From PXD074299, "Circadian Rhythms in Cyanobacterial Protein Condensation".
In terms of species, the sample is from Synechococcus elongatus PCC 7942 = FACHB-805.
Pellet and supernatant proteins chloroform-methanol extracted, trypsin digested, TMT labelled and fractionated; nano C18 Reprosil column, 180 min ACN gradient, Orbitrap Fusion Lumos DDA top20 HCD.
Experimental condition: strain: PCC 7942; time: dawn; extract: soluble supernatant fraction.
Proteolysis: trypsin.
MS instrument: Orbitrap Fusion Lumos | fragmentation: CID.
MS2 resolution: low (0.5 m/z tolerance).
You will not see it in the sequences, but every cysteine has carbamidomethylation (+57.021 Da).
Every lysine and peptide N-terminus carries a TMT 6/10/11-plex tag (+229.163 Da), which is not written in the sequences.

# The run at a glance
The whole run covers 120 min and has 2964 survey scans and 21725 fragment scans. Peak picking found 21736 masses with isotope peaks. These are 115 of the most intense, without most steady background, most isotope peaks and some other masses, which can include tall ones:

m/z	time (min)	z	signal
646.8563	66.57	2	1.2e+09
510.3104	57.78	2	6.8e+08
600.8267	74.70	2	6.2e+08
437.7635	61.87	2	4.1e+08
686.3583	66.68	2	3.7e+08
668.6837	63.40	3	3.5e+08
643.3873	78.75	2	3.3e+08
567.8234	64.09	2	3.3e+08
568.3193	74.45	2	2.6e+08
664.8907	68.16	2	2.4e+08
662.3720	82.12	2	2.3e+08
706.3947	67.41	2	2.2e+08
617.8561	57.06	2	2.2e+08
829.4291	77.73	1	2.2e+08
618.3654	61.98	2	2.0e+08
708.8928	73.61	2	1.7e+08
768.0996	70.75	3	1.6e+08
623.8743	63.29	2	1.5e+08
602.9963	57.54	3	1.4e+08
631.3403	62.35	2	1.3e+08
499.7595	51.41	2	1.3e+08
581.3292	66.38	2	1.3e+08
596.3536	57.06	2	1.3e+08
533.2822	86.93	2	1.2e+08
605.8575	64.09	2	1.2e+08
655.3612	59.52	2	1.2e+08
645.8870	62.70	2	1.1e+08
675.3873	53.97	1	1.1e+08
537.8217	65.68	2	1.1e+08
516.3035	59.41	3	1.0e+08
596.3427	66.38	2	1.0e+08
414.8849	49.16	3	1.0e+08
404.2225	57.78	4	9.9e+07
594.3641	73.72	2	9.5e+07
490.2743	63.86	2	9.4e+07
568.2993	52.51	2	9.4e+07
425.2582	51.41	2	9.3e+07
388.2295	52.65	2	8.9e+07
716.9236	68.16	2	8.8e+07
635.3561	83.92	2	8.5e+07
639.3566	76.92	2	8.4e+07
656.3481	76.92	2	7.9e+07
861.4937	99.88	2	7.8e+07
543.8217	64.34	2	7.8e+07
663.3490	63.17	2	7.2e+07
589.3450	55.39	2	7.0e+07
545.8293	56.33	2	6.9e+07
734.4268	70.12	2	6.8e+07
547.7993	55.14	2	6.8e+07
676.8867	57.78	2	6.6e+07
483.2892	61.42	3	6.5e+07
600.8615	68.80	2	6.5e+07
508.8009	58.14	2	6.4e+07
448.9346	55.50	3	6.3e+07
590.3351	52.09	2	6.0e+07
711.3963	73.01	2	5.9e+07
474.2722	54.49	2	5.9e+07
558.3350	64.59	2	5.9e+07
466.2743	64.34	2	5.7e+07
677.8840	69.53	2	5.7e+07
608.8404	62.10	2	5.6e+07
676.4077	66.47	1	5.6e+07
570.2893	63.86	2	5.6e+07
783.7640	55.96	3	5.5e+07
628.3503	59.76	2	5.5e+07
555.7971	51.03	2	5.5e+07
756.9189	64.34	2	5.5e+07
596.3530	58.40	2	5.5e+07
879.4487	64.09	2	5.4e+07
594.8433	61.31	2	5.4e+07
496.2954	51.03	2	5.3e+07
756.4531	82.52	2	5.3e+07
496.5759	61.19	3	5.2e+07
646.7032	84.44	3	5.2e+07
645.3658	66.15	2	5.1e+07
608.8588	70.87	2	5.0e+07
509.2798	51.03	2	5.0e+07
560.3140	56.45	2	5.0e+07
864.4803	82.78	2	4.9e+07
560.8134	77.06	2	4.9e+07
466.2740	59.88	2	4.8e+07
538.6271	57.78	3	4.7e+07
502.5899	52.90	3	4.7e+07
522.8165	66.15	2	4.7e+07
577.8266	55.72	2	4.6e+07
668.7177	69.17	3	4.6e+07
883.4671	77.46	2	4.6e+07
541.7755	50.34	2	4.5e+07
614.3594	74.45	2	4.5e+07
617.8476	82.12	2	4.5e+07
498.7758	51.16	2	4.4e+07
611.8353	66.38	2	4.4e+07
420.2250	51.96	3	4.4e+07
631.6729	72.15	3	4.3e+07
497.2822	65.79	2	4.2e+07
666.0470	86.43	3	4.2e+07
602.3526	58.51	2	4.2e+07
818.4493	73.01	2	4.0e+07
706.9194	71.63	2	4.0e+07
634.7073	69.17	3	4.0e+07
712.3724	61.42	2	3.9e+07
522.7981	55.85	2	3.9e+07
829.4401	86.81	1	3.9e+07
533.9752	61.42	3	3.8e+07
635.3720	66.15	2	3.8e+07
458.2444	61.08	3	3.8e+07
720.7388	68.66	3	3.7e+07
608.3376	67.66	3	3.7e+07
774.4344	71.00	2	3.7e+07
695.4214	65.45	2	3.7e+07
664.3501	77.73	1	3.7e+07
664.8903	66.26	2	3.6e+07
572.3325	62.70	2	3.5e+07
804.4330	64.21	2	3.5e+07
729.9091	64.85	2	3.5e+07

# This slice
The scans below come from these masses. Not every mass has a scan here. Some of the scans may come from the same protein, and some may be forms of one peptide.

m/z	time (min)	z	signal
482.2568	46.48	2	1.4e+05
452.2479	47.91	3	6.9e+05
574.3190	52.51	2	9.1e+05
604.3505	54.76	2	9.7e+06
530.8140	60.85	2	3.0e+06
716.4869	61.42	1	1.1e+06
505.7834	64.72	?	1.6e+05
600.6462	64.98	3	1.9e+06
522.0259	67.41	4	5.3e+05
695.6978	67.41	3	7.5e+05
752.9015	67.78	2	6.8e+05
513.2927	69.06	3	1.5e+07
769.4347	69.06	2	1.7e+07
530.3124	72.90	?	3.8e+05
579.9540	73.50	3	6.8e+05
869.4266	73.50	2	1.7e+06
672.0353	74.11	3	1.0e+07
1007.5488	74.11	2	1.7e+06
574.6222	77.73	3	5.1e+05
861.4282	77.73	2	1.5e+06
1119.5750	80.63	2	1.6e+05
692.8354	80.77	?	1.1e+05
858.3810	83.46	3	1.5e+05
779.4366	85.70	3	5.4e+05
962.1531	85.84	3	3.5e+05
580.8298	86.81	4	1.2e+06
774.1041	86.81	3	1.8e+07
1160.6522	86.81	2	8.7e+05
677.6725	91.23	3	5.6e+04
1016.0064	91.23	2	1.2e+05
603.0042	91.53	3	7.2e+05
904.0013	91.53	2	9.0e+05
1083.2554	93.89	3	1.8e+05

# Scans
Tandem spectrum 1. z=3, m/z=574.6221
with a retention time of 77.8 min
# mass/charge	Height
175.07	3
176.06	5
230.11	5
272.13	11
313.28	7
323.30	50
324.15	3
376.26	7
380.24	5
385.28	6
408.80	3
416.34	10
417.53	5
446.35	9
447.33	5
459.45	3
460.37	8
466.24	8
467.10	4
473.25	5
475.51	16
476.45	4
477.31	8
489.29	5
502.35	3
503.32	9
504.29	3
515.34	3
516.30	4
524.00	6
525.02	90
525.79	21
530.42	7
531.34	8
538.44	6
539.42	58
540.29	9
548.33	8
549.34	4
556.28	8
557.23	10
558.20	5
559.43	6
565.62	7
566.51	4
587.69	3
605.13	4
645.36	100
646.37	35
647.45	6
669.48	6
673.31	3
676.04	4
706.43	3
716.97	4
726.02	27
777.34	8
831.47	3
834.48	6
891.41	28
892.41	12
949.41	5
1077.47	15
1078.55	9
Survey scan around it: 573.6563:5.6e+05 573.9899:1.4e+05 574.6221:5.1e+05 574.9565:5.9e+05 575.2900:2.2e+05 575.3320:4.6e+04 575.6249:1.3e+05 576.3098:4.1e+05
Call: DMETAGGWPYIPR
Posterior probability: 0.99
Other candidates: none
From: Uncharacterized protein (Synpcc7942_0293, Q31RJ4)
Assignments: [(175.07, "y1"), (272.13, "y2"), (323.30, "y5 2+"), (385.28, "y3"), (416.34, "y6 2+"), (446.35, "b7 2+"), (473.25, "y8 2+"), (539.42, "b8 2+"), (548.33, "y4"), (559.43, "y10 2+"), (645.36, "y5"), (646.37, "y5 iso1"), (669.48, "b10 2+"), (706.43, "b4"), (726.02, "b11 2+"), (777.34, "b5"), (831.47, "y6"), (834.48, "b6"), (891.41, "b7"), (892.41, "b7 iso1"), (1077.47, "b8"), (1078.55, "b8 iso1")]

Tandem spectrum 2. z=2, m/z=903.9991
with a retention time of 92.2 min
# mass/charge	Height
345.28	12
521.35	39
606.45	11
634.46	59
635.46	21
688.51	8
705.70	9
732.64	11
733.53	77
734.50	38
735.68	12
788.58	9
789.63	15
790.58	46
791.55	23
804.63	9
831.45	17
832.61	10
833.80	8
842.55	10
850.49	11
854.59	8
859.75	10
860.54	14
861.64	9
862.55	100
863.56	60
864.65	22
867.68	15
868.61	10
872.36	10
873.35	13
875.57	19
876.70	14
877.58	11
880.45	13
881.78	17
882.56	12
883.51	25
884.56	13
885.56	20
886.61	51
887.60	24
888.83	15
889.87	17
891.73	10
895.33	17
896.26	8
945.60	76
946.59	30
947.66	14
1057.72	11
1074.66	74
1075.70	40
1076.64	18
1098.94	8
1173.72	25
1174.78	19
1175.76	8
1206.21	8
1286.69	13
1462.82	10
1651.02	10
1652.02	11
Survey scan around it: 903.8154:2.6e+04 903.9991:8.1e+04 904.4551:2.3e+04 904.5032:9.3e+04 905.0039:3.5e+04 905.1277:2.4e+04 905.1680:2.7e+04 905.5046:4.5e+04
Call: SGFIVPDAGFLEGLR
Posterior probability: 0.99
Other candidates: none
From: Glutamate-1-semialdehyde 2,1-aminomutase (hemL, Q31QJ2)
Assignments: [(345.28, "y3"), (521.35, "b3"), (606.45, "a4"), (634.46, "b4"), (635.46, "b4 iso1"), (733.53, "b5"), (734.50, "y6"), (735.68, "y6 iso1"), (791.55, "y7"), (862.55, "y8"), (863.56, "y8 iso1"), (895.33, "precursor-H2O 2+"), (945.60, "b7"), (946.59, "b7 iso1"), (1074.66, "y10"), (1075.70, "y10 iso1"), (1173.72, "y11"), (1174.78, "y11 iso1"), (1286.69, "y12"), (1462.82, "b12")]

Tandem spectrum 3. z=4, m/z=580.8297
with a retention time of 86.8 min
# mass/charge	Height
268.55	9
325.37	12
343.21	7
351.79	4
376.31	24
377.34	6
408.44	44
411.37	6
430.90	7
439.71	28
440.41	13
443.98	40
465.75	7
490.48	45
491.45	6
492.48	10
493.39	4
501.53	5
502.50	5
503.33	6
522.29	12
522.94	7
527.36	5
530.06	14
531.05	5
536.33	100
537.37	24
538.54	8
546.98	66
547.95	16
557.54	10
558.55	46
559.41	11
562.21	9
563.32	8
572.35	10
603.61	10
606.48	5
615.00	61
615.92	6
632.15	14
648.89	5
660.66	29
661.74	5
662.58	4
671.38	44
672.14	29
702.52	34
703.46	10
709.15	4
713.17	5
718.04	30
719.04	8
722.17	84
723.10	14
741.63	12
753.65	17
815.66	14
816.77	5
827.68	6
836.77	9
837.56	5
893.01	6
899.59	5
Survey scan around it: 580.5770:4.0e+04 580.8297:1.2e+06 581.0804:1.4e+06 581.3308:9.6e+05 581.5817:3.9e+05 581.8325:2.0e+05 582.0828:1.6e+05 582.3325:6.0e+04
Call: YVPIIADGGLITGGDICK
Posterior probability: 0.99
Other candidates: none
From: IMP dehydrogenase related 2 (Synpcc7942_1831, Q31M58)
Assignments: [(325.37, "y3 2+"), (376.31, "y1"), (377.34, "y1 iso1"), (411.37, "y5 2+"), (490.48, "y7 2+"), (492.48, "b2"), (536.33, "y2"), (537.37, "y2 iso1"), (546.98, "y8 2+"), (558.55, "b9 2+"), (603.61, "y9 2+"), (615.00, "b10 2+"), (632.15, "y10 2+"), (660.66, "y11 2+"), (671.38, "b11 2+"), (702.52, "b4"), (703.46, "b4 iso1"), (718.04, "y12 2+"), (722.17, "b12 2+"), (741.63, "b13-H2O 2+"), (753.65, "y13 2+"), (815.66, "b5"), (816.77, "b5 iso1"), (836.77, "b15 2+"), (893.01, "b16 2+")]

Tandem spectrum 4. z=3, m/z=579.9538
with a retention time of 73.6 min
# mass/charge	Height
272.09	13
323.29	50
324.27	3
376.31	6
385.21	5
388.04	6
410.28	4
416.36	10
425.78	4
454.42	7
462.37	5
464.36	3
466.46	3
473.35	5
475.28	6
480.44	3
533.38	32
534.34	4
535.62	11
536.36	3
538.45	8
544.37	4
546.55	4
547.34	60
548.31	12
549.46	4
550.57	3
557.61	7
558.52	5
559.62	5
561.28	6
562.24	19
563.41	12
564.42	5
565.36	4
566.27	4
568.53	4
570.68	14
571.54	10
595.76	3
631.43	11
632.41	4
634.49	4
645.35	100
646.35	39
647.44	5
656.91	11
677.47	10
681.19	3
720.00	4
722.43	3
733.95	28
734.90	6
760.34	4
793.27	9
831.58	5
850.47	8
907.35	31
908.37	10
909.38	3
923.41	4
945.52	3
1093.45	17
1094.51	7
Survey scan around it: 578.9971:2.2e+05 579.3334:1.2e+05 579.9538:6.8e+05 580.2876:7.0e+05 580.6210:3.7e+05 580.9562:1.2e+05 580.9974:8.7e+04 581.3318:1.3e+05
Against scan 1, the neutral mass is about 16.00 Da heavier. The peaks in common include that scan's y2, y3, y4, y5, y5 2+, y6 2+ and y8 2+. Shifted by that mass: scan 1's b4 to 722.43, b5 to 793.27, b6 to 850.47, b7 to 907.35, b8 to 1093.45.
Call: DM[Oxidation]ETAGGWPYIPR
Posterior probability: 0.99
Other candidates: none
From: Uncharacterized protein (Synpcc7942_0293, Q31RJ4)
Assignments: [(272.09, "y2"), (323.29, "y5 2+"), (385.21, "y3"), (416.36, "y6 2+"), (425.78, "b6 2+"), (473.35, "y8 2+"), (547.34, "b8 2+"), (548.31, "y4"), (549.46, "y4 iso1"), (595.76, "b9 2+"), (645.35, "y5"), (646.35, "y5 iso1"), (677.47, "b10 2+"), (722.43, "b4"), (733.95, "b11 2+"), (793.27, "b5"), (850.47, "b6"), (907.35, "b7"), (908.37, "b7 iso1"), (945.52, "y8"), (1093.45, "b8"), (1094.51, "b8 iso1")]

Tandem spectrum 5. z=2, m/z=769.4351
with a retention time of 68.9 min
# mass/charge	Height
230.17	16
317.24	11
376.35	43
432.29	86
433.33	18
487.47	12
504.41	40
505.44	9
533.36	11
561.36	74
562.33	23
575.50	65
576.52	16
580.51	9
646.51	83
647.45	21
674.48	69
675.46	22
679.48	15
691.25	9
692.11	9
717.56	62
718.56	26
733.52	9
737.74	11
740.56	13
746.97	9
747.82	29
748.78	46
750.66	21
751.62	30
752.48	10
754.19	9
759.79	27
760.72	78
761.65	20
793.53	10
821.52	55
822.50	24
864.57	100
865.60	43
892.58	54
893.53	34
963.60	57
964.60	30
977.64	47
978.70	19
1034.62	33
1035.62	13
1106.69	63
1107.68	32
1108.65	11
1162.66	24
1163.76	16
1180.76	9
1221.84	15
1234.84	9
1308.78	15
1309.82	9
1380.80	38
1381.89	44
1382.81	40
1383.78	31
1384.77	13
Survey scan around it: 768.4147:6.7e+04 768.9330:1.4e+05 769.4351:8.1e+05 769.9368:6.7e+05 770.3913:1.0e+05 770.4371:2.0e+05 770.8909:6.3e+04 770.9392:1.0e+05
Call: SDEIFAAAQK
Posterior probability: 0.99
Other candidates: none
From: Glutamate-1-semialdehyde 2,1-aminomutase (hemL, Q31QJ2)
Assignments: [(317.24, "b1"), (376.35, "y1"), (432.29, "b2"), (433.33, "b2 iso1"), (487.47, "y2-NH3"), (504.41, "y2"), (505.44, "y2 iso1"), (533.36, "a3"), (561.36, "b3"), (562.33, "b3 iso1"), (575.50, "y3"), (576.52, "y3 iso1"), (646.51, "y4"), (647.45, "y4 iso1"), (674.48, "b4"), (675.46, "b4 iso1"), (717.56, "y5"), (718.56, "y5 iso1"), (760.72, "precursor-H2O 2+"), (793.53, "a5"), (821.52, "b5"), (822.50, "b5 iso1"), (864.57, "y6"), (865.60, "y6 iso1"), (892.58, "b6"), (893.53, "b6 iso1"), (963.60, "b7"), (964.60, "b7 iso1"), (977.64, "y7"), (978.70, "y7 iso1"), (1034.62, "b8"), (1035.62, "b8 iso1"), (1106.69, "y8"), (1107.68, "y8 iso1"), (1162.66, "b9"), (1163.76, "b9 iso1"), (1221.84, "y9")]

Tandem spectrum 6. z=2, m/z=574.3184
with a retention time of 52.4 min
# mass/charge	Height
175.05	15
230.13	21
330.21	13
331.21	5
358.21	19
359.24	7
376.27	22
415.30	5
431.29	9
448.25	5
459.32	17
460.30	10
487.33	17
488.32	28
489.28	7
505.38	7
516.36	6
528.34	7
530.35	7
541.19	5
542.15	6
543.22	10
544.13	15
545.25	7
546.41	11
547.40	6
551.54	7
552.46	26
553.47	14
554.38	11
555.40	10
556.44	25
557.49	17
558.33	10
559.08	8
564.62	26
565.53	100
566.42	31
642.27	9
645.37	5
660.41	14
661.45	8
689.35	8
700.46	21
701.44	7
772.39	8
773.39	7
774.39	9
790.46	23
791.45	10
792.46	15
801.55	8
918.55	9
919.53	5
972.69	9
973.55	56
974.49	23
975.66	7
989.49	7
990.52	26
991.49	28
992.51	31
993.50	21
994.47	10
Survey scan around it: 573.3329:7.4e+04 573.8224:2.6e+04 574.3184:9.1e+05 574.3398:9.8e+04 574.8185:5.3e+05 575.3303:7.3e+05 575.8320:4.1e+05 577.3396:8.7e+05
Call: QTLQTGDR
Posterior probability: 0.99
Other candidates: none
From: 5-oxoprolinase (ATP-hydrolyzing) (Synpcc7942_2390, Q31KJ9)
Assignments: [(175.05, "y1"), (330.21, "y3-NH3 or a1"), (358.21, "b1"), (431.29, "a2"), (448.25, "y4"), (459.32, "b2"), (565.53, "precursor-H2O 2+"), (689.35, "y6"), (700.46, "b4"), (701.44, "b4 iso1"), (772.39, "y7-H2O"), (790.46, "y7"), (791.45, "y7 iso1"), (801.55, "b5"), (973.55, "b7"), (974.49, "b7 iso1")]

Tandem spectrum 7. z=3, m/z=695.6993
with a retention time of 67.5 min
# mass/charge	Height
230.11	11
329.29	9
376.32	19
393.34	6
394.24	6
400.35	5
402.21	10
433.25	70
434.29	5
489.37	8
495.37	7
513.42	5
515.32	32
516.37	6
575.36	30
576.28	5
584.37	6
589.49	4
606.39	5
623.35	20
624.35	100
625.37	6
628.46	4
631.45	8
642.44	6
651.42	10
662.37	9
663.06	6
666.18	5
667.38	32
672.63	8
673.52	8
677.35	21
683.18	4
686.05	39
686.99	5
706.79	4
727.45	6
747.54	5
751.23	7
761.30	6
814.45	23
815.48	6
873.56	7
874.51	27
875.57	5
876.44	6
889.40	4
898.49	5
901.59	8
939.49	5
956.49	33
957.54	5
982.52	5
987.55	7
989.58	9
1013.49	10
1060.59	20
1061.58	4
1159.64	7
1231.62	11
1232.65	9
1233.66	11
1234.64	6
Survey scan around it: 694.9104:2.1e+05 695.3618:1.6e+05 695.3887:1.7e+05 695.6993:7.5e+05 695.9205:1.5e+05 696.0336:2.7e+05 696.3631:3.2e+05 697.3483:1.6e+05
Call: HAPHPADVLLQSDWNR
Posterior probability: 0.90
Other candidates: none
From: Glycine dehydrogenase (decarboxylating) (gcvP, Q31LJ2)
Assignments: [(376.32, "b5-H2O 2+"), (575.36, "b9-H2O 2+"), (584.37, "b9 2+"), (623.35, "y10 2+"), (677.35, "y5"), (1013.49, "y8-H2O")]

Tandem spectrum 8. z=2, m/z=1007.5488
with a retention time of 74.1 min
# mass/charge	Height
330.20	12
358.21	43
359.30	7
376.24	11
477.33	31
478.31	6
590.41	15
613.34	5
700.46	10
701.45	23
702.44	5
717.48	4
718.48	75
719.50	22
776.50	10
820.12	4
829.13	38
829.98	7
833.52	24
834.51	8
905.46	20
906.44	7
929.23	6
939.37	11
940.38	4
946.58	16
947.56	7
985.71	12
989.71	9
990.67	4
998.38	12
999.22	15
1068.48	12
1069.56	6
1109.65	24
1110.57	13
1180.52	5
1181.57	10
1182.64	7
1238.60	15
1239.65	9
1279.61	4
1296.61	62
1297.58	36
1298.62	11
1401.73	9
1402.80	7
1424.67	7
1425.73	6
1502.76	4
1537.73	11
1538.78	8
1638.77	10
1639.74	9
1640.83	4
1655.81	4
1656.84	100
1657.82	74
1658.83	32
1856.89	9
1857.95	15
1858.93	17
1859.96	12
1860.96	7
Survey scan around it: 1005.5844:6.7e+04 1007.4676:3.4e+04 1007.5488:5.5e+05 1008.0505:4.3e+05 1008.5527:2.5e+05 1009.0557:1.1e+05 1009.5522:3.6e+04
Call: QPGTYEYLDQITK
Posterior probability: 0.99
Other candidates: none
From: Glutamate-1-semialdehyde 2,1-aminomutase (hemL, Q31QJ2)
Assignments: [(330.20, "a1"), (358.21, "b1"), (376.24, "y1"), (477.33, "y2"), (478.31, "y2 iso1"), (590.41, "y3"), (613.34, "b4"), (700.46, "y4-H2O"), (701.45, "y4-NH3 or y9 2+"), (718.48, "y4"), (719.50, "y4 iso1"), (776.50, "b5"), (829.13, "y12 2+"), (833.52, "y5"), (834.51, "y5 iso1"), (905.46, "b6"), (906.44, "b6 iso1"), (946.58, "y6"), (947.56, "y6 iso1"), (998.38, "precursor-H2O 2+"), (1068.48, "b7"), (1069.56, "b7 iso1"), (1109.65, "y7"), (1110.57, "y7 iso1"), (1181.57, "b8"), (1182.64, "b8 iso1"), (1238.60, "y8"), (1239.65, "y8 iso1"), (1279.61, "b9-NH3"), (1296.61, "b9"), (1297.58, "b9 iso1"), (1401.73, "y9"), (1402.80, "y9 iso1"), (1424.67, "b10"), (1425.73, "b10 iso1"), (1502.76, "y10"), (1537.73, "b11"), (1538.78, "b11 iso1"), (1638.77, "b12"), (1639.74, "b12 iso1"), (1656.84, "y12"), (1657.82, "y12 iso1")]

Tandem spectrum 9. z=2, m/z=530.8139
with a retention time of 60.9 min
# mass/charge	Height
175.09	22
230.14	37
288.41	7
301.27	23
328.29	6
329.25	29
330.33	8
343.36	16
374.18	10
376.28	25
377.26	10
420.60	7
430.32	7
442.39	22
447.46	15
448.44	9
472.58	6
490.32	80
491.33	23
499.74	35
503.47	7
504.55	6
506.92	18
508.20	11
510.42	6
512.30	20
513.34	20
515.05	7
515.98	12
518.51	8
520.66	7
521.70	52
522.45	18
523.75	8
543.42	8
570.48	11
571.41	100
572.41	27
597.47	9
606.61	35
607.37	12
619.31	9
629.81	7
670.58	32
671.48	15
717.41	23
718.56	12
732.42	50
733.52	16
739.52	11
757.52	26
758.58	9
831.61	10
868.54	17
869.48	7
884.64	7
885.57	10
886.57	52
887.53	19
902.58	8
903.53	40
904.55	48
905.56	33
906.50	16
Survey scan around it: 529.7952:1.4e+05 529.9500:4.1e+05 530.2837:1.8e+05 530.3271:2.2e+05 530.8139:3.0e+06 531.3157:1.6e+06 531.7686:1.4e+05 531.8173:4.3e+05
Call: VIEVSER
Posterior probability: 0.99
Other candidates: none
From: 5-oxoprolinase (ATP-hydrolyzing) (Synpcc7942_2390, Q31KJ9)
Assignments: [(175.09, "y1"), (301.27, "a1"), (329.25, "b1"), (374.18, "y3-NH3"), (442.39, "b2"), (490.32, "y4"), (491.33, "y4 iso1"), (521.70, "precursor-H2O 2+"), (543.42, "a3"), (571.41, "b3"), (572.41, "b3 iso1"), (619.31, "y5"), (670.58, "b4"), (671.48, "b4 iso1"), (732.42, "y6"), (733.52, "y6 iso1"), (739.52, "b5-H2O"), (757.52, "b5"), (758.58, "b5 iso1"), (868.54, "b6-H2O"), (869.48, "b6-H2O iso1"), (886.57, "b6"), (887.53, "b6 iso1")]

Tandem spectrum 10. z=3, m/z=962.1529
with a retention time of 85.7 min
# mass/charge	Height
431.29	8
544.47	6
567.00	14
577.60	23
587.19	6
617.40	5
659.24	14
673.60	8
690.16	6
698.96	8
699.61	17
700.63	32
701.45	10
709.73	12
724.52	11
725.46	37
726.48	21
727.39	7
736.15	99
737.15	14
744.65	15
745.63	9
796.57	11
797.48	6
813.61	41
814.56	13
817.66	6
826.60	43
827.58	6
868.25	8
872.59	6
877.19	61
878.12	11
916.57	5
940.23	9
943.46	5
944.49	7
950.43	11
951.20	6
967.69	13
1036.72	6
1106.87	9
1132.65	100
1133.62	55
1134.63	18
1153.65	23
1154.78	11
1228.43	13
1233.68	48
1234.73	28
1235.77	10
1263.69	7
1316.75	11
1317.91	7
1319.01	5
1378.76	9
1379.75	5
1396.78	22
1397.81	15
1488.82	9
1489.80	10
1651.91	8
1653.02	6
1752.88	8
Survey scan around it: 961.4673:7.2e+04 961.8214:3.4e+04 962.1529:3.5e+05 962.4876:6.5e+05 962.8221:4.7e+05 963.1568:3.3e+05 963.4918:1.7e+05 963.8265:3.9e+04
Call: NILENPGWYTAYTPYQAEIAQGR
Posterior probability: 0.99
Other candidates: none
From: Glycine dehydrogenase (decarboxylating) (gcvP, Q31LJ2)
Assignments: [(431.29, "y4"), (544.47, "y5"), (567.00, "y10 2+"), (577.60, "b8 2+"), (617.40, "y11 2+"), (673.60, "y6"), (690.16, "y12-H2O 2+"), (698.96, "y12 2+"), (699.61, "b4"), (725.46, "y13-H2O 2+"), (736.15, "b11-H2O 2+"), (744.65, "y7"), (745.63, "y7 iso1"), (796.57, "b5-NH3"), (797.48, "b5-NH3 iso1"), (813.61, "b5"), (814.56, "b5 iso1"), (817.66, "b12-H2O 2+"), (826.60, "b12 2+"), (868.25, "b13-H2O 2+"), (872.59, "y8"), (877.19, "b13 2+"), (916.57, "b14-H2O 2+"), (967.69, "b7"), (1036.72, "y18 2+"), (1106.87, "b17 2+"), (1132.65, "y10"), (1133.62, "y10 iso1"), (1153.65, "b8"), (1154.78, "b8 iso1"), (1233.68, "y11"), (1234.73, "y11 iso1"), (1316.75, "b9"), (1317.91, "b9 iso1"), (1378.76, "y12-H2O"), (1396.78, "y12"), (1397.81, "y12 iso1"), (1488.82, "b11"), (1489.80, "b11 iso1"), (1651.91, "b12"), (1653.02, "b12 iso1"), (1752.88, "b13")]

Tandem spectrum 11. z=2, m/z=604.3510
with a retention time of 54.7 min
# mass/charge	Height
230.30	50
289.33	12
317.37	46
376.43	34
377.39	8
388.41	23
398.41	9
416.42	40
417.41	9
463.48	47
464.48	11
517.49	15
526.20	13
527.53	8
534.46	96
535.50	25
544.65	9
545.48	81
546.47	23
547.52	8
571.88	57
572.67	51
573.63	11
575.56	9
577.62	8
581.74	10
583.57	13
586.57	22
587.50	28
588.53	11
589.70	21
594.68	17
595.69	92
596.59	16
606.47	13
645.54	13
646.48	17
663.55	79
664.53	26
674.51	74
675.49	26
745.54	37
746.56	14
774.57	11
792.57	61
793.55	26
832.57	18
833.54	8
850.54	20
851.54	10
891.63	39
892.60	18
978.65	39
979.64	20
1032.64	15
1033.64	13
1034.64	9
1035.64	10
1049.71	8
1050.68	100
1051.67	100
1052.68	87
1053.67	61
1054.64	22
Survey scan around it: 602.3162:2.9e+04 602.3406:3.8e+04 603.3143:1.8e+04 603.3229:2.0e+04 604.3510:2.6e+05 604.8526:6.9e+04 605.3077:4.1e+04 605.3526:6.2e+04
Call: SVEEASK
Posterior probability: 0.99
Other candidates: none
From: Ester cyclase (Synpcc7942_0524, Q31QW3)
Assignments: [(289.33, "a1"), (317.37, "b1"), (376.43, "y1"), (377.39, "y1 iso1"), (388.41, "a2"), (398.41, "b2-H2O"), (416.42, "b2"), (417.41, "b2 iso1"), (463.48, "y2"), (464.48, "y2 iso1"), (517.49, "a3 or y3-NH3"), (527.53, "b3-H2O"), (534.46, "y3"), (535.50, "y3 iso1"), (545.48, "b3"), (546.47, "b3 iso1"), (595.69, "precursor-H2O 2+"), (645.54, "y4-H2O"), (646.48, "y4-NH3 or a4"), (663.55, "y4"), (664.53, "y4 iso1"), (674.51, "b4"), (675.49, "b4 iso1"), (745.54, "b5"), (746.56, "b5 iso1"), (774.57, "y5-H2O"), (792.57, "y5"), (793.55, "y5 iso1"), (832.57, "b6"), (833.54, "b6 iso1"), (891.63, "y6"), (892.60, "y6 iso1")]

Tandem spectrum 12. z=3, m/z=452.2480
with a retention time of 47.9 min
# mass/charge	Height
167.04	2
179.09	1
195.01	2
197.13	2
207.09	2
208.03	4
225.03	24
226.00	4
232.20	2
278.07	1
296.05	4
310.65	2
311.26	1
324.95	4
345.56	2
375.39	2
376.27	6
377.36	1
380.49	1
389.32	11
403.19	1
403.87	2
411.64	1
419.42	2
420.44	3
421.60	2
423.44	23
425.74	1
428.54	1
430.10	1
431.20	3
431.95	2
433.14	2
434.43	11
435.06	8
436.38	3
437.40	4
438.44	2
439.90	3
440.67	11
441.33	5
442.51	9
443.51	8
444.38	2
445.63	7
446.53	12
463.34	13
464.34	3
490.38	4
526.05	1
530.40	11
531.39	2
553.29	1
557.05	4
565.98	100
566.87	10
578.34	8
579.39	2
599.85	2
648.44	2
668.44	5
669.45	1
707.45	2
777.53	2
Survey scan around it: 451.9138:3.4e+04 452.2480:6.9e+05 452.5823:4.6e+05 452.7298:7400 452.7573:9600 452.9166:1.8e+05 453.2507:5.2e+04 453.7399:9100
Call: M[Oxidation]SVEEASK
Posterior probability: 0.90
Other candidates: none
From: Ester cyclase (Synpcc7942_0524, Q31QW3)
Assignments: [(376.27, "y1"), (377.36, "y1 iso1"), (436.38, "a2"), (463.34, "y2")]

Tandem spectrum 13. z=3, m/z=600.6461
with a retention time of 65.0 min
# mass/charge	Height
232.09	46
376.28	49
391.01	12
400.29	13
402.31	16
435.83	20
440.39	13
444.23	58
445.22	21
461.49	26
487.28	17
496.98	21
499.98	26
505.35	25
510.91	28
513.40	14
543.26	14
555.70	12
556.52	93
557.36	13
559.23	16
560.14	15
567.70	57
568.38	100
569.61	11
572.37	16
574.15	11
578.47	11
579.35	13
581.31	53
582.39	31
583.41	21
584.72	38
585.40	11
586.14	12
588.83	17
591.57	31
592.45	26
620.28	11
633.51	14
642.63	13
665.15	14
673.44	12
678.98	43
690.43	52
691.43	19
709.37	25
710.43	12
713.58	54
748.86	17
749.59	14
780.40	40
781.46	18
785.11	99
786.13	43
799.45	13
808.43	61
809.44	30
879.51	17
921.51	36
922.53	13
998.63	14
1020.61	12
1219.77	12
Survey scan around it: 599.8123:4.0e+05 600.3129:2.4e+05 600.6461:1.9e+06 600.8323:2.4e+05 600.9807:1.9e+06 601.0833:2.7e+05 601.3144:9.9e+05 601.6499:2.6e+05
Call: GGTFTDIVAQHPDGR
Posterior probability: 0.99
Other candidates: none
From: 5-oxoprolinase (ATP-hydrolyzing) (Synpcc7942_2390, Q31KJ9)
Assignments: [(232.09, "y2"), (391.01, "y7 2+"), (440.39, "y8 2+"), (444.23, "y4"), (461.49, "b7 2+"), (496.98, "y9 2+"), (510.91, "b8 2+"), (581.31, "y5"), (709.37, "y6"), (710.43, "y6 iso1"), (780.40, "y7"), (781.46, "y7 iso1"), (785.11, "b13 2+"), (808.43, "b6"), (809.44, "b6 iso1"), (879.51, "y8"), (921.51, "b7"), (922.53, "b7 iso1"), (1020.61, "b8"), (1219.77, "b10")]

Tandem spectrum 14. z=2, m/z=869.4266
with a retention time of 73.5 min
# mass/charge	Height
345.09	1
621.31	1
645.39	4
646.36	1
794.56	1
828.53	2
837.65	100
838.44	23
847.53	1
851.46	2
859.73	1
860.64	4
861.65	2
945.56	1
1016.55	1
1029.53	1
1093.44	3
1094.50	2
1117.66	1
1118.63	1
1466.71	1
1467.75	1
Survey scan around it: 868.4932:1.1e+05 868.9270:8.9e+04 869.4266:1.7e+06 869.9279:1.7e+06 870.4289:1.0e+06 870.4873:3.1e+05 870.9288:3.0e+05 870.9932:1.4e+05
Call: DM[Oxidation]ETAGGWPYIPR
Posterior probability: 0.90
Other candidates: none
From: Uncharacterized protein (Synpcc7942_0293, Q31RJ4)
Assignments: [(621.31, "b3"), (645.39, "y5"), (646.36, "y5 iso1"), (860.64, "precursor-H2O 2+"), (1093.44, "b8"), (1094.50, "b8 iso1"), (1466.71, "b11")]

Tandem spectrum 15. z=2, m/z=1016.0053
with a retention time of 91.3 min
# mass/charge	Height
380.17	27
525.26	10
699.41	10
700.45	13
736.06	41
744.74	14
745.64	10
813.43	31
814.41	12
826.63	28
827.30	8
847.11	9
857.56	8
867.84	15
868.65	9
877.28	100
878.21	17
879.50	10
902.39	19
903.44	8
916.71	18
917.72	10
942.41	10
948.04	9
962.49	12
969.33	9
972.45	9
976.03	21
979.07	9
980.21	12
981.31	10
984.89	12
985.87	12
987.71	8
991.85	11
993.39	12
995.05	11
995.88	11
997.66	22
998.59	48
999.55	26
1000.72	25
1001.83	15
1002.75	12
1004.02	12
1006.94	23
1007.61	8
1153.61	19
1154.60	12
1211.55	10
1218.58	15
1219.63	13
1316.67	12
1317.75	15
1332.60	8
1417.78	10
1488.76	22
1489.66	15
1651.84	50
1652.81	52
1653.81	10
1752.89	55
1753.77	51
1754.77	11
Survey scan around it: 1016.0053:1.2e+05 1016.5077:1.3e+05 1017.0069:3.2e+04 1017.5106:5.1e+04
Against scan 10, this peptide measures about 853.44 Da lighter. Recurring here: scan 10's b4, b5, b8, b9, b11, b12 and b13. Shifted by that mass: scan 10's y11 to 380.17 (y3 here).
Call: NILENPGWYTAYTPY
Posterior probability: 0.99
Other candidates: none
From: Glycine dehydrogenase (decarboxylating) (gcvP, Q31LJ2)
Assignments: [(380.17, "y3"), (525.26, "y4-H2O"), (699.41, "b4"), (813.43, "b5"), (814.41, "b5 iso1"), (1006.94, "precursor-H2O 2+"), (1153.61, "b8"), (1154.60, "b8 iso1"), (1218.58, "y10"), (1219.63, "y10 iso1"), (1316.67, "b9"), (1332.60, "y11"), (1417.78, "b10"), (1488.76, "b11"), (1489.66, "b11 iso1"), (1651.84, "b12"), (1652.81, "b12 iso1"), (1752.89, "b13"), (1753.77, "b13 iso1")]

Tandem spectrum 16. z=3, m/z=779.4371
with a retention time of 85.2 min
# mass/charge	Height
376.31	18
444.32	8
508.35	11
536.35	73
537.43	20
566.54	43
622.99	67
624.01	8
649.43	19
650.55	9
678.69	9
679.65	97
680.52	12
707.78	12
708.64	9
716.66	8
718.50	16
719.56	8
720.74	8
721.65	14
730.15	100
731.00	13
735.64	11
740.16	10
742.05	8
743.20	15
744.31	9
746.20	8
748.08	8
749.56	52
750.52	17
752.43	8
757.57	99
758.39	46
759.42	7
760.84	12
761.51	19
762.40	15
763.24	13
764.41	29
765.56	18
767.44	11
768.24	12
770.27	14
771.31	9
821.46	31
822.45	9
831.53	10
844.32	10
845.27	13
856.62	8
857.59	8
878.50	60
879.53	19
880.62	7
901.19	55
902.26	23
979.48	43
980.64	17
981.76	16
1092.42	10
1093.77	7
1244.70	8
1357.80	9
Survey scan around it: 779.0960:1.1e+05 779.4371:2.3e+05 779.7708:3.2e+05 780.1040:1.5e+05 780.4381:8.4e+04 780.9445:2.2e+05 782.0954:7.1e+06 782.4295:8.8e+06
Against scan 3, this peptide measures about 16.00 Da heavier. Shared peaks include scan 3's y1 and y2. Shifted by that mass, divided by the ion's charge: that scan's b4 to 718.50, b5 to 831.53, b9 2+ to 566.54, b10 2+ to 622.99, b11 2+ to 679.65.
Call: YVP[Oxidation]IIADGGLITGGDICK
Posterior probability: 0.60
Other candidates: none
From: IMP dehydrogenase related 2 (Synpcc7942_1831, Q31M58), if the peptide is right
Assignments: [(376.31, "y1"), (536.35, "y2"), (537.43, "y2 iso1"), (566.54, "b9 2+"), (622.99, "b10 2+"), (649.43, "y3"), (650.55, "y3 iso1"), (679.65, "b11 2+"), (718.50, "b4"), (719.56, "b4 iso1"), (730.15, "b12 2+"), (749.56, "b13-H2O 2+"), (764.41, "y4"), (765.56, "y4 iso1"), (821.46, "y5"), (822.45, "y5 iso1"), (831.53, "b5"), (857.59, "y15-H2O 2+"), (878.50, "y6"), (879.53, "y6 iso1"), (901.19, "b16 2+"), (979.48, "y7"), (980.64, "y7 iso1"), (1244.70, "b10"), (1357.80, "b11")]

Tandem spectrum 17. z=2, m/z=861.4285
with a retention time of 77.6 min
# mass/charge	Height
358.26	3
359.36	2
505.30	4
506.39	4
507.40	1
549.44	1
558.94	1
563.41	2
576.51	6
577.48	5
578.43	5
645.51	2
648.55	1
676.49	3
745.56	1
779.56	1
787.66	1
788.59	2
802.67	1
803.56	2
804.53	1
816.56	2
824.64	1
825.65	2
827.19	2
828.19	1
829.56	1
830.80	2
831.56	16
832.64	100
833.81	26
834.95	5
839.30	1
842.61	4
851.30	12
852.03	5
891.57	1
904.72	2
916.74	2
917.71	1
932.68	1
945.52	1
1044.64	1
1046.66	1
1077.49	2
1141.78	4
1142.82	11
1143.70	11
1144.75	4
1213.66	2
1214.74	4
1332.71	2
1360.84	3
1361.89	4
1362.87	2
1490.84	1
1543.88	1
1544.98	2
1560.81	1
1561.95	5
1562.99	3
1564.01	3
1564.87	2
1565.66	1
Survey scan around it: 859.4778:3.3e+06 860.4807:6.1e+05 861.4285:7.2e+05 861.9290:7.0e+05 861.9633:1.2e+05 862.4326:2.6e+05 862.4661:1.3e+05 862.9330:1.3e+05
Call: DMETAGGWPYIPR
Posterior probability: 0.90
Other candidates: none
From: Uncharacterized protein (Synpcc7942_0293, Q31RJ4)
Assignments: [(831.56, "y6"), (1077.49, "b8")]

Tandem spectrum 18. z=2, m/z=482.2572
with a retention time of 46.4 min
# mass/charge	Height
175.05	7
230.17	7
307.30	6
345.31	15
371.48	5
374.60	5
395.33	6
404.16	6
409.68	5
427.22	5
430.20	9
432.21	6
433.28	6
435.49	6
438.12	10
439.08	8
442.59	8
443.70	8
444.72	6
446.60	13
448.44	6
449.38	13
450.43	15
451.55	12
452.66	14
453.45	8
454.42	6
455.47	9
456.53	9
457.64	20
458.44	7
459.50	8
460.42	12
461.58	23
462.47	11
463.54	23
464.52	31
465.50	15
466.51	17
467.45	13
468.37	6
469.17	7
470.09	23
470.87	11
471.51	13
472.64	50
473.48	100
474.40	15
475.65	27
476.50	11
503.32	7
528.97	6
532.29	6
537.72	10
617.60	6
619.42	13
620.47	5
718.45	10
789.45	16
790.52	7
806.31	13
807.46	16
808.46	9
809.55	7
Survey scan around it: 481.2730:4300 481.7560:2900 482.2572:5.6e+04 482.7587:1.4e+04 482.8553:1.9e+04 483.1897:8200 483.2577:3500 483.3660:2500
Call: DSASQAR
Posterior probability: 0.99
Other candidates: none
From: Ester cyclase (Synpcc7942_0524, Q31QW3)
Assignments: [(175.05, "y1"), (345.31, "b1"), (432.21, "b2"), (473.48, "precursor-H2O 2+"), (503.32, "b3"), (532.29, "y5"), (619.42, "y6"), (620.47, "y6 iso1"), (718.45, "b5"), (789.45, "b6"), (790.52, "b6 iso1")]

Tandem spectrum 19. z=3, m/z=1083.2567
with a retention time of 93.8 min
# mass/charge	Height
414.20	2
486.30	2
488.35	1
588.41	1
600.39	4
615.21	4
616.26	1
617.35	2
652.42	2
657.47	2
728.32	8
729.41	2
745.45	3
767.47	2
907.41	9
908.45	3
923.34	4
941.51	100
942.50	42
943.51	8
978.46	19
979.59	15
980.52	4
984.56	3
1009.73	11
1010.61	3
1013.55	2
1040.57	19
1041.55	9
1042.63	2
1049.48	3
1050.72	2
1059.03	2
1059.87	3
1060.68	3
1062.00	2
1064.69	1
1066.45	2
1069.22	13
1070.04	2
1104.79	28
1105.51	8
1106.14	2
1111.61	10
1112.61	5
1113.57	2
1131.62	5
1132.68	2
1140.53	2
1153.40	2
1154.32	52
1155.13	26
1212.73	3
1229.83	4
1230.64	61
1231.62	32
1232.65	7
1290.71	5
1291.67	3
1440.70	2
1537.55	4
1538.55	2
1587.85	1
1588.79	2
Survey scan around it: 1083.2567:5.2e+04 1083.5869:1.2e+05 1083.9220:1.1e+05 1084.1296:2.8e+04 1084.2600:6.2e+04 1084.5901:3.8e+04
Call: unidentified

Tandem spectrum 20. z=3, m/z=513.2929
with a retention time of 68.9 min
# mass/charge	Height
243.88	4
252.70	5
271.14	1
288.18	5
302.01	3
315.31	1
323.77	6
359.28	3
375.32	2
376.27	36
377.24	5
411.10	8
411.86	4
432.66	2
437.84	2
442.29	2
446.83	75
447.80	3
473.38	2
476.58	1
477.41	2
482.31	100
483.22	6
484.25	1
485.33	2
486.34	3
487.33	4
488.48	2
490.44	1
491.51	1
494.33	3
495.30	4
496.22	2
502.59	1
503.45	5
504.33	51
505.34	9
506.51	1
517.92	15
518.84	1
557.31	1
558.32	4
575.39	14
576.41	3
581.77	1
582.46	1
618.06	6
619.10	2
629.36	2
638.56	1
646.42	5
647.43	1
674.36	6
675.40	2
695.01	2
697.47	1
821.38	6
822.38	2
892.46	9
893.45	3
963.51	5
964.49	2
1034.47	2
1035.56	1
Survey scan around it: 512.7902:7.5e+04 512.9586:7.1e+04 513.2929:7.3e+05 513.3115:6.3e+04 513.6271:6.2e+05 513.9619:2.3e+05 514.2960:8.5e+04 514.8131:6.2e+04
The same neutral mass as scan 5, at another charge and at about the same time. The peaks in common include scan 5's b4, b5, b6, b7, y1, y2, y3 and y4.
Call: SDEIFAAAQK
Posterior probability: 0.99
Other candidates: none
From: Glutamate-1-semialdehyde 2,1-aminomutase (hemL, Q31QJ2)
Assignments: [(252.70, "y2 2+"), (288.18, "y3 2+"), (323.77, "y4 2+"), (376.27, "y1"), (377.24, "y1 iso1"), (411.10, "b5 2+"), (432.66, "y6 2+"), (446.83, "b6 2+"), (482.31, "b7 2+"), (486.34, "y2-H2O"), (487.33, "y2-NH3"), (488.48, "y2-NH3 iso1"), (504.33, "y2"), (505.34, "y2 iso1"), (517.92, "b8 2+"), (558.32, "y3-NH3"), (575.39, "y3"), (576.41, "y3 iso1"), (629.36, "y4-NH3"), (646.42, "y4"), (647.43, "y4 iso1"), (674.36, "b4"), (675.40, "b4 iso1"), (821.38, "b5"), (822.38, "b5 iso1"), (892.46, "b6"), (893.45, "b6 iso1"), (963.51, "b7"), (964.49, "b7 iso1")]

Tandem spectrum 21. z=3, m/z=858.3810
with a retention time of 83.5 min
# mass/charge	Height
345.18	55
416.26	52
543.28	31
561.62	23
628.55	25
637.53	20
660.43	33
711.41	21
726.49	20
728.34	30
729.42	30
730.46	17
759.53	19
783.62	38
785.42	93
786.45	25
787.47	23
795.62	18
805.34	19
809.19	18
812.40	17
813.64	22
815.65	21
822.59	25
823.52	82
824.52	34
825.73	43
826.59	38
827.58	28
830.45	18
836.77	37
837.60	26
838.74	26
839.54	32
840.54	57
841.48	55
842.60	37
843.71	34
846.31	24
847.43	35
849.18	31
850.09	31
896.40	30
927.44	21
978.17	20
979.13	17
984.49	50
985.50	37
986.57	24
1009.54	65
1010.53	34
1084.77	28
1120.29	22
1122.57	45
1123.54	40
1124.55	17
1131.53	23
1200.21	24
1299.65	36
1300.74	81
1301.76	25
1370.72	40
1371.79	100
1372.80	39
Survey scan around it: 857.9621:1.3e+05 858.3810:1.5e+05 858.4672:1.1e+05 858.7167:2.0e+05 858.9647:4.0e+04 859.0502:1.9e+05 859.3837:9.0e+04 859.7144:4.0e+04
Call: DLSDYWLCCFGAAGGQHACR
Posterior probability: 0.99
Other candidates: none
From: 5-oxoprolinase (ATP-hydrolyzing) (Synpcc7942_2390, Q31KJ9)
Assignments: [(345.18, "b1"), (543.28, "y4"), (660.43, "b4"), (711.41, "y6-NH3"), (726.49, "y13 2+"), (728.34, "y6"), (785.42, "y7"), (786.45, "y7 iso1"), (795.62, "b10 2+"), (805.34, "b5-H2O"), (823.52, "b5"), (824.52, "b5 iso1"), (927.44, "y9"), (984.49, "y10"), (985.50, "y10 iso1"), (1009.54, "b6"), (1010.53, "b6 iso1"), (1084.77, "b17 2+"), (1120.29, "b18 2+"), (1122.57, "b7"), (1123.54, "b7 iso1"), (1131.53, "y11"), (1200.21, "b19 2+")]

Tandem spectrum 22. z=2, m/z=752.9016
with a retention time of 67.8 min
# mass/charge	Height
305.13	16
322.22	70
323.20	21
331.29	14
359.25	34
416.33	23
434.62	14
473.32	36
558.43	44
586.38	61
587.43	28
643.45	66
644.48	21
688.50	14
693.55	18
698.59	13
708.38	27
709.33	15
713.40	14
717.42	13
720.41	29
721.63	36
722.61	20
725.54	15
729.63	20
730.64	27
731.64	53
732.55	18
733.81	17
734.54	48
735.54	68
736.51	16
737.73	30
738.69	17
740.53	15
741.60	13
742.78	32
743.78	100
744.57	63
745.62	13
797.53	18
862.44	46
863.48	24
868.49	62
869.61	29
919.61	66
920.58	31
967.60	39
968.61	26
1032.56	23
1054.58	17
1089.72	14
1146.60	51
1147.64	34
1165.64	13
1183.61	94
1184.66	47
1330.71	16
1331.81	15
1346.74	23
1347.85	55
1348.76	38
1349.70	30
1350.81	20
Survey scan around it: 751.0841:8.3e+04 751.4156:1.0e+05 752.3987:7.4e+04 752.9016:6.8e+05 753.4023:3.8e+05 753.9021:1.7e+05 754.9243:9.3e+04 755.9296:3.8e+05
Call: EGGLGPGAVSEFR
Posterior probability: 0.99
Other candidates: none
From: Coenzyme Q-binding protein COQ10 START domain-containing protein (SEA0015, Q935Y1)
Assignments: [(305.13, "y2-NH3"), (322.22, "y2"), (331.29, "a1"), (359.25, "b1"), (416.33, "b2"), (473.32, "b3"), (558.43, "a4"), (586.38, "b4"), (587.43, "b4 iso1"), (643.45, "b5"), (644.48, "b5 iso1"), (708.38, "y6"), (709.33, "y6 iso1"), (740.53, "b6"), (743.78, "precursor-H2O 2+"), (797.53, "b7"), (862.44, "y8"), (863.48, "y8 iso1"), (868.49, "b8"), (869.61, "b8 iso1"), (919.61, "y9"), (920.58, "y9 iso1"), (967.60, "b9"), (968.61, "b9 iso1"), (1032.56, "y10"), (1054.58, "b10"), (1089.72, "y11"), (1146.60, "y12"), (1147.64, "y12 iso1"), (1165.64, "b11-H2O"), (1183.61, "b11"), (1184.66, "b11 iso1"), (1330.71, "b12"), (1331.81, "b12 iso1")]

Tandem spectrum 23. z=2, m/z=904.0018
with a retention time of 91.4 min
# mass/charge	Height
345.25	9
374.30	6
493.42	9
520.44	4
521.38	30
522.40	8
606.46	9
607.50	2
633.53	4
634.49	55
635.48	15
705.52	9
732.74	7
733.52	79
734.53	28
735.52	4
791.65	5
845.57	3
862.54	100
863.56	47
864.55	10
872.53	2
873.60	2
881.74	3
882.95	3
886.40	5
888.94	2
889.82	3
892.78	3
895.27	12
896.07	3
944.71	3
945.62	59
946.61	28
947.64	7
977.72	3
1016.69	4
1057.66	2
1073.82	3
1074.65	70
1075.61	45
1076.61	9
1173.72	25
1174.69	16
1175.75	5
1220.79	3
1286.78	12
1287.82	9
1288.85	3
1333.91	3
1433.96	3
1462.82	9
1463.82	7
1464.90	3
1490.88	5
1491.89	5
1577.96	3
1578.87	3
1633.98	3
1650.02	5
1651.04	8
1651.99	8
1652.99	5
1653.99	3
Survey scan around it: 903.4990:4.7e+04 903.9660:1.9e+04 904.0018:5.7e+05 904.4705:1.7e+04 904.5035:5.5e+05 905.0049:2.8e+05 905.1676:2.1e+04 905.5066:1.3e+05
The same precursor as scan 2. The peaks in common include that scan's b12, y3, y6, y7, y8, y10, y11 and y12.
Call: SGFIVPDAGFLEGLR
Posterior probability: 0.99
Other candidates: none
From: Glutamate-1-semialdehyde 2,1-aminomutase (hemL, Q31QJ2)
Assignments: [(345.25, "y3"), (374.30, "b2"), (493.42, "a3"), (521.38, "b3"), (522.40, "b3 iso1"), (606.46, "a4"), (634.49, "b4"), (635.48, "b4 iso1"), (705.52, "a5"), (733.52, "b5"), (734.53, "y6"), (735.52, "y6 iso1"), (791.65, "y7"), (845.57, "y8-NH3"), (862.54, "y8"), (863.56, "y8 iso1"), (895.27, "precursor-H2O 2+"), (945.62, "b7"), (946.61, "b7 iso1"), (977.72, "y9"), (1016.69, "b8"), (1057.66, "y10-NH3"), (1074.65, "y10"), (1075.61, "y10 iso1"), (1173.72, "y11"), (1174.69, "y11 iso1"), (1220.79, "b10"), (1286.78, "y12"), (1287.82, "y12 iso1"), (1333.91, "b11"), (1433.96, "y13"), (1462.82, "b12"), (1463.82, "b12 iso1"), (1490.88, "y14")]

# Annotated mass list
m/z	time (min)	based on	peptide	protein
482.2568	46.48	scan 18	DSASQAR	Ester cyclase (Q31QW3)
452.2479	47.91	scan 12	M[Oxidation]SVEEASK	Ester cyclase (Q31QW3)
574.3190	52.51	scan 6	QTLQTGDR	5-oxoprolinase (ATP-hydrolyzing) (Q31KJ9)
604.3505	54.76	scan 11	SVEEASK	Ester cyclase (Q31QW3)
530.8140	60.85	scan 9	VIEVSER	5-oxoprolinase (ATP-hydrolyzing) (Q31KJ9)
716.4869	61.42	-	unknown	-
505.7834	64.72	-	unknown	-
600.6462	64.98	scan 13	GGTFTDIVAQHPDGR	5-oxoprolinase (ATP-hydrolyzing) (Q31KJ9)
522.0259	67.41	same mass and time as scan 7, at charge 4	HAPHPADVLLQSDWNR	gcvP
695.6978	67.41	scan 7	HAPHPADVLLQSDWNR	gcvP
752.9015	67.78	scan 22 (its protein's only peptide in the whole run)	EGGLGPGAVSEFR	Coenzyme Q-binding protein COQ10 START domain-containing protein (Q935Y1) (rests on one peptide)
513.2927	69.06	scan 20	SDEIFAAAQK	hemL
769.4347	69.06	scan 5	SDEIFAAAQK	hemL
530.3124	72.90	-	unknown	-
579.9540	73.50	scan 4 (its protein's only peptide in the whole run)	DM[Oxidation]ETAGGWPYIPR	Uncharacterized protein (Q31RJ4) (rests on one peptide)
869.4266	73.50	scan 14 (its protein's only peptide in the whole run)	DM[Oxidation]ETAGGWPYIPR	Uncharacterized protein (Q31RJ4) (rests on one peptide)
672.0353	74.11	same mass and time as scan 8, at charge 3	QPGTYEYLDQITK	hemL
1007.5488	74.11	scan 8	QPGTYEYLDQITK	hemL
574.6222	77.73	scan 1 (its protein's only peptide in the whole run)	DMETAGGWPYIPR	Uncharacterized protein (Q31RJ4) (rests on one peptide)
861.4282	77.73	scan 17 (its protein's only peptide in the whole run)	DMETAGGWPYIPR	Uncharacterized protein (Q31RJ4) (rests on one peptide)
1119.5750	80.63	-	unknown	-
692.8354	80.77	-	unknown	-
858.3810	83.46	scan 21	DLSDYWLCCFGAAGGQHACR	5-oxoprolinase (ATP-hydrolyzing) (Q31KJ9)
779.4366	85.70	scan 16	YVP[Oxidation]IIADGGLITGGDICK (uncertain)	IMP dehydrogenase related 2 (Q31M58), if the peptide is right
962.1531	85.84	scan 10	NILENPGWYTAYTPYQAEIAQGR	gcvP
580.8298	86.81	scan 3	YVPIIADGGLITGGDICK	IMP dehydrogenase related 2 (Q31M58)
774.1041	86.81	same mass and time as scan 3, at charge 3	YVPIIADGGLITGGDICK	IMP dehydrogenase related 2 (Q31M58)
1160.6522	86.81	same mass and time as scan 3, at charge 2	YVPIIADGGLITGGDICK	IMP dehydrogenase related 2 (Q31M58)
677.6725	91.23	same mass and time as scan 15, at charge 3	NILENPGWYTAYTPY	gcvP
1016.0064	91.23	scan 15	NILENPGWYTAYTPY	gcvP
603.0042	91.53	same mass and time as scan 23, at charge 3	SGFIVPDAGFLEGLR	hemL
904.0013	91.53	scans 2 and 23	SGFIVPDAGFLEGLR	hemL
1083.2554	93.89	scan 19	unknown	-

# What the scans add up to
- Scans 2, 5, 8, 20 and 23: 3 peptides of Glutamate-1-semialdehyde 2,1-aminomutase (hemL, Q31QJ2). These scans cover residues 12-21, 218-232 and 325-337 of its 433 residues.
- Scans 6, 9, 13 and 21: 4 peptides of 5-oxoprolinase (ATP-hydrolyzing) (Synpcc7942_2390, Q31KJ9). These scans cover residues 29-43, 141-147, 464-483 and 659-666 of its 1229 residues.
- Scans 7, 10 and 15: 3 peptides of Glycine dehydrogenase (decarboxylating) (gcvP, Q31LJ2). These scans cover residues 95-117 and 890-905 of its 953 residues.
- Scans 11, 12 and 18: 3 peptides of Ester cyclase (Synpcc7942_0524, Q31QW3). These scans cover residues 1-8 and 122-128 of its 135 residues.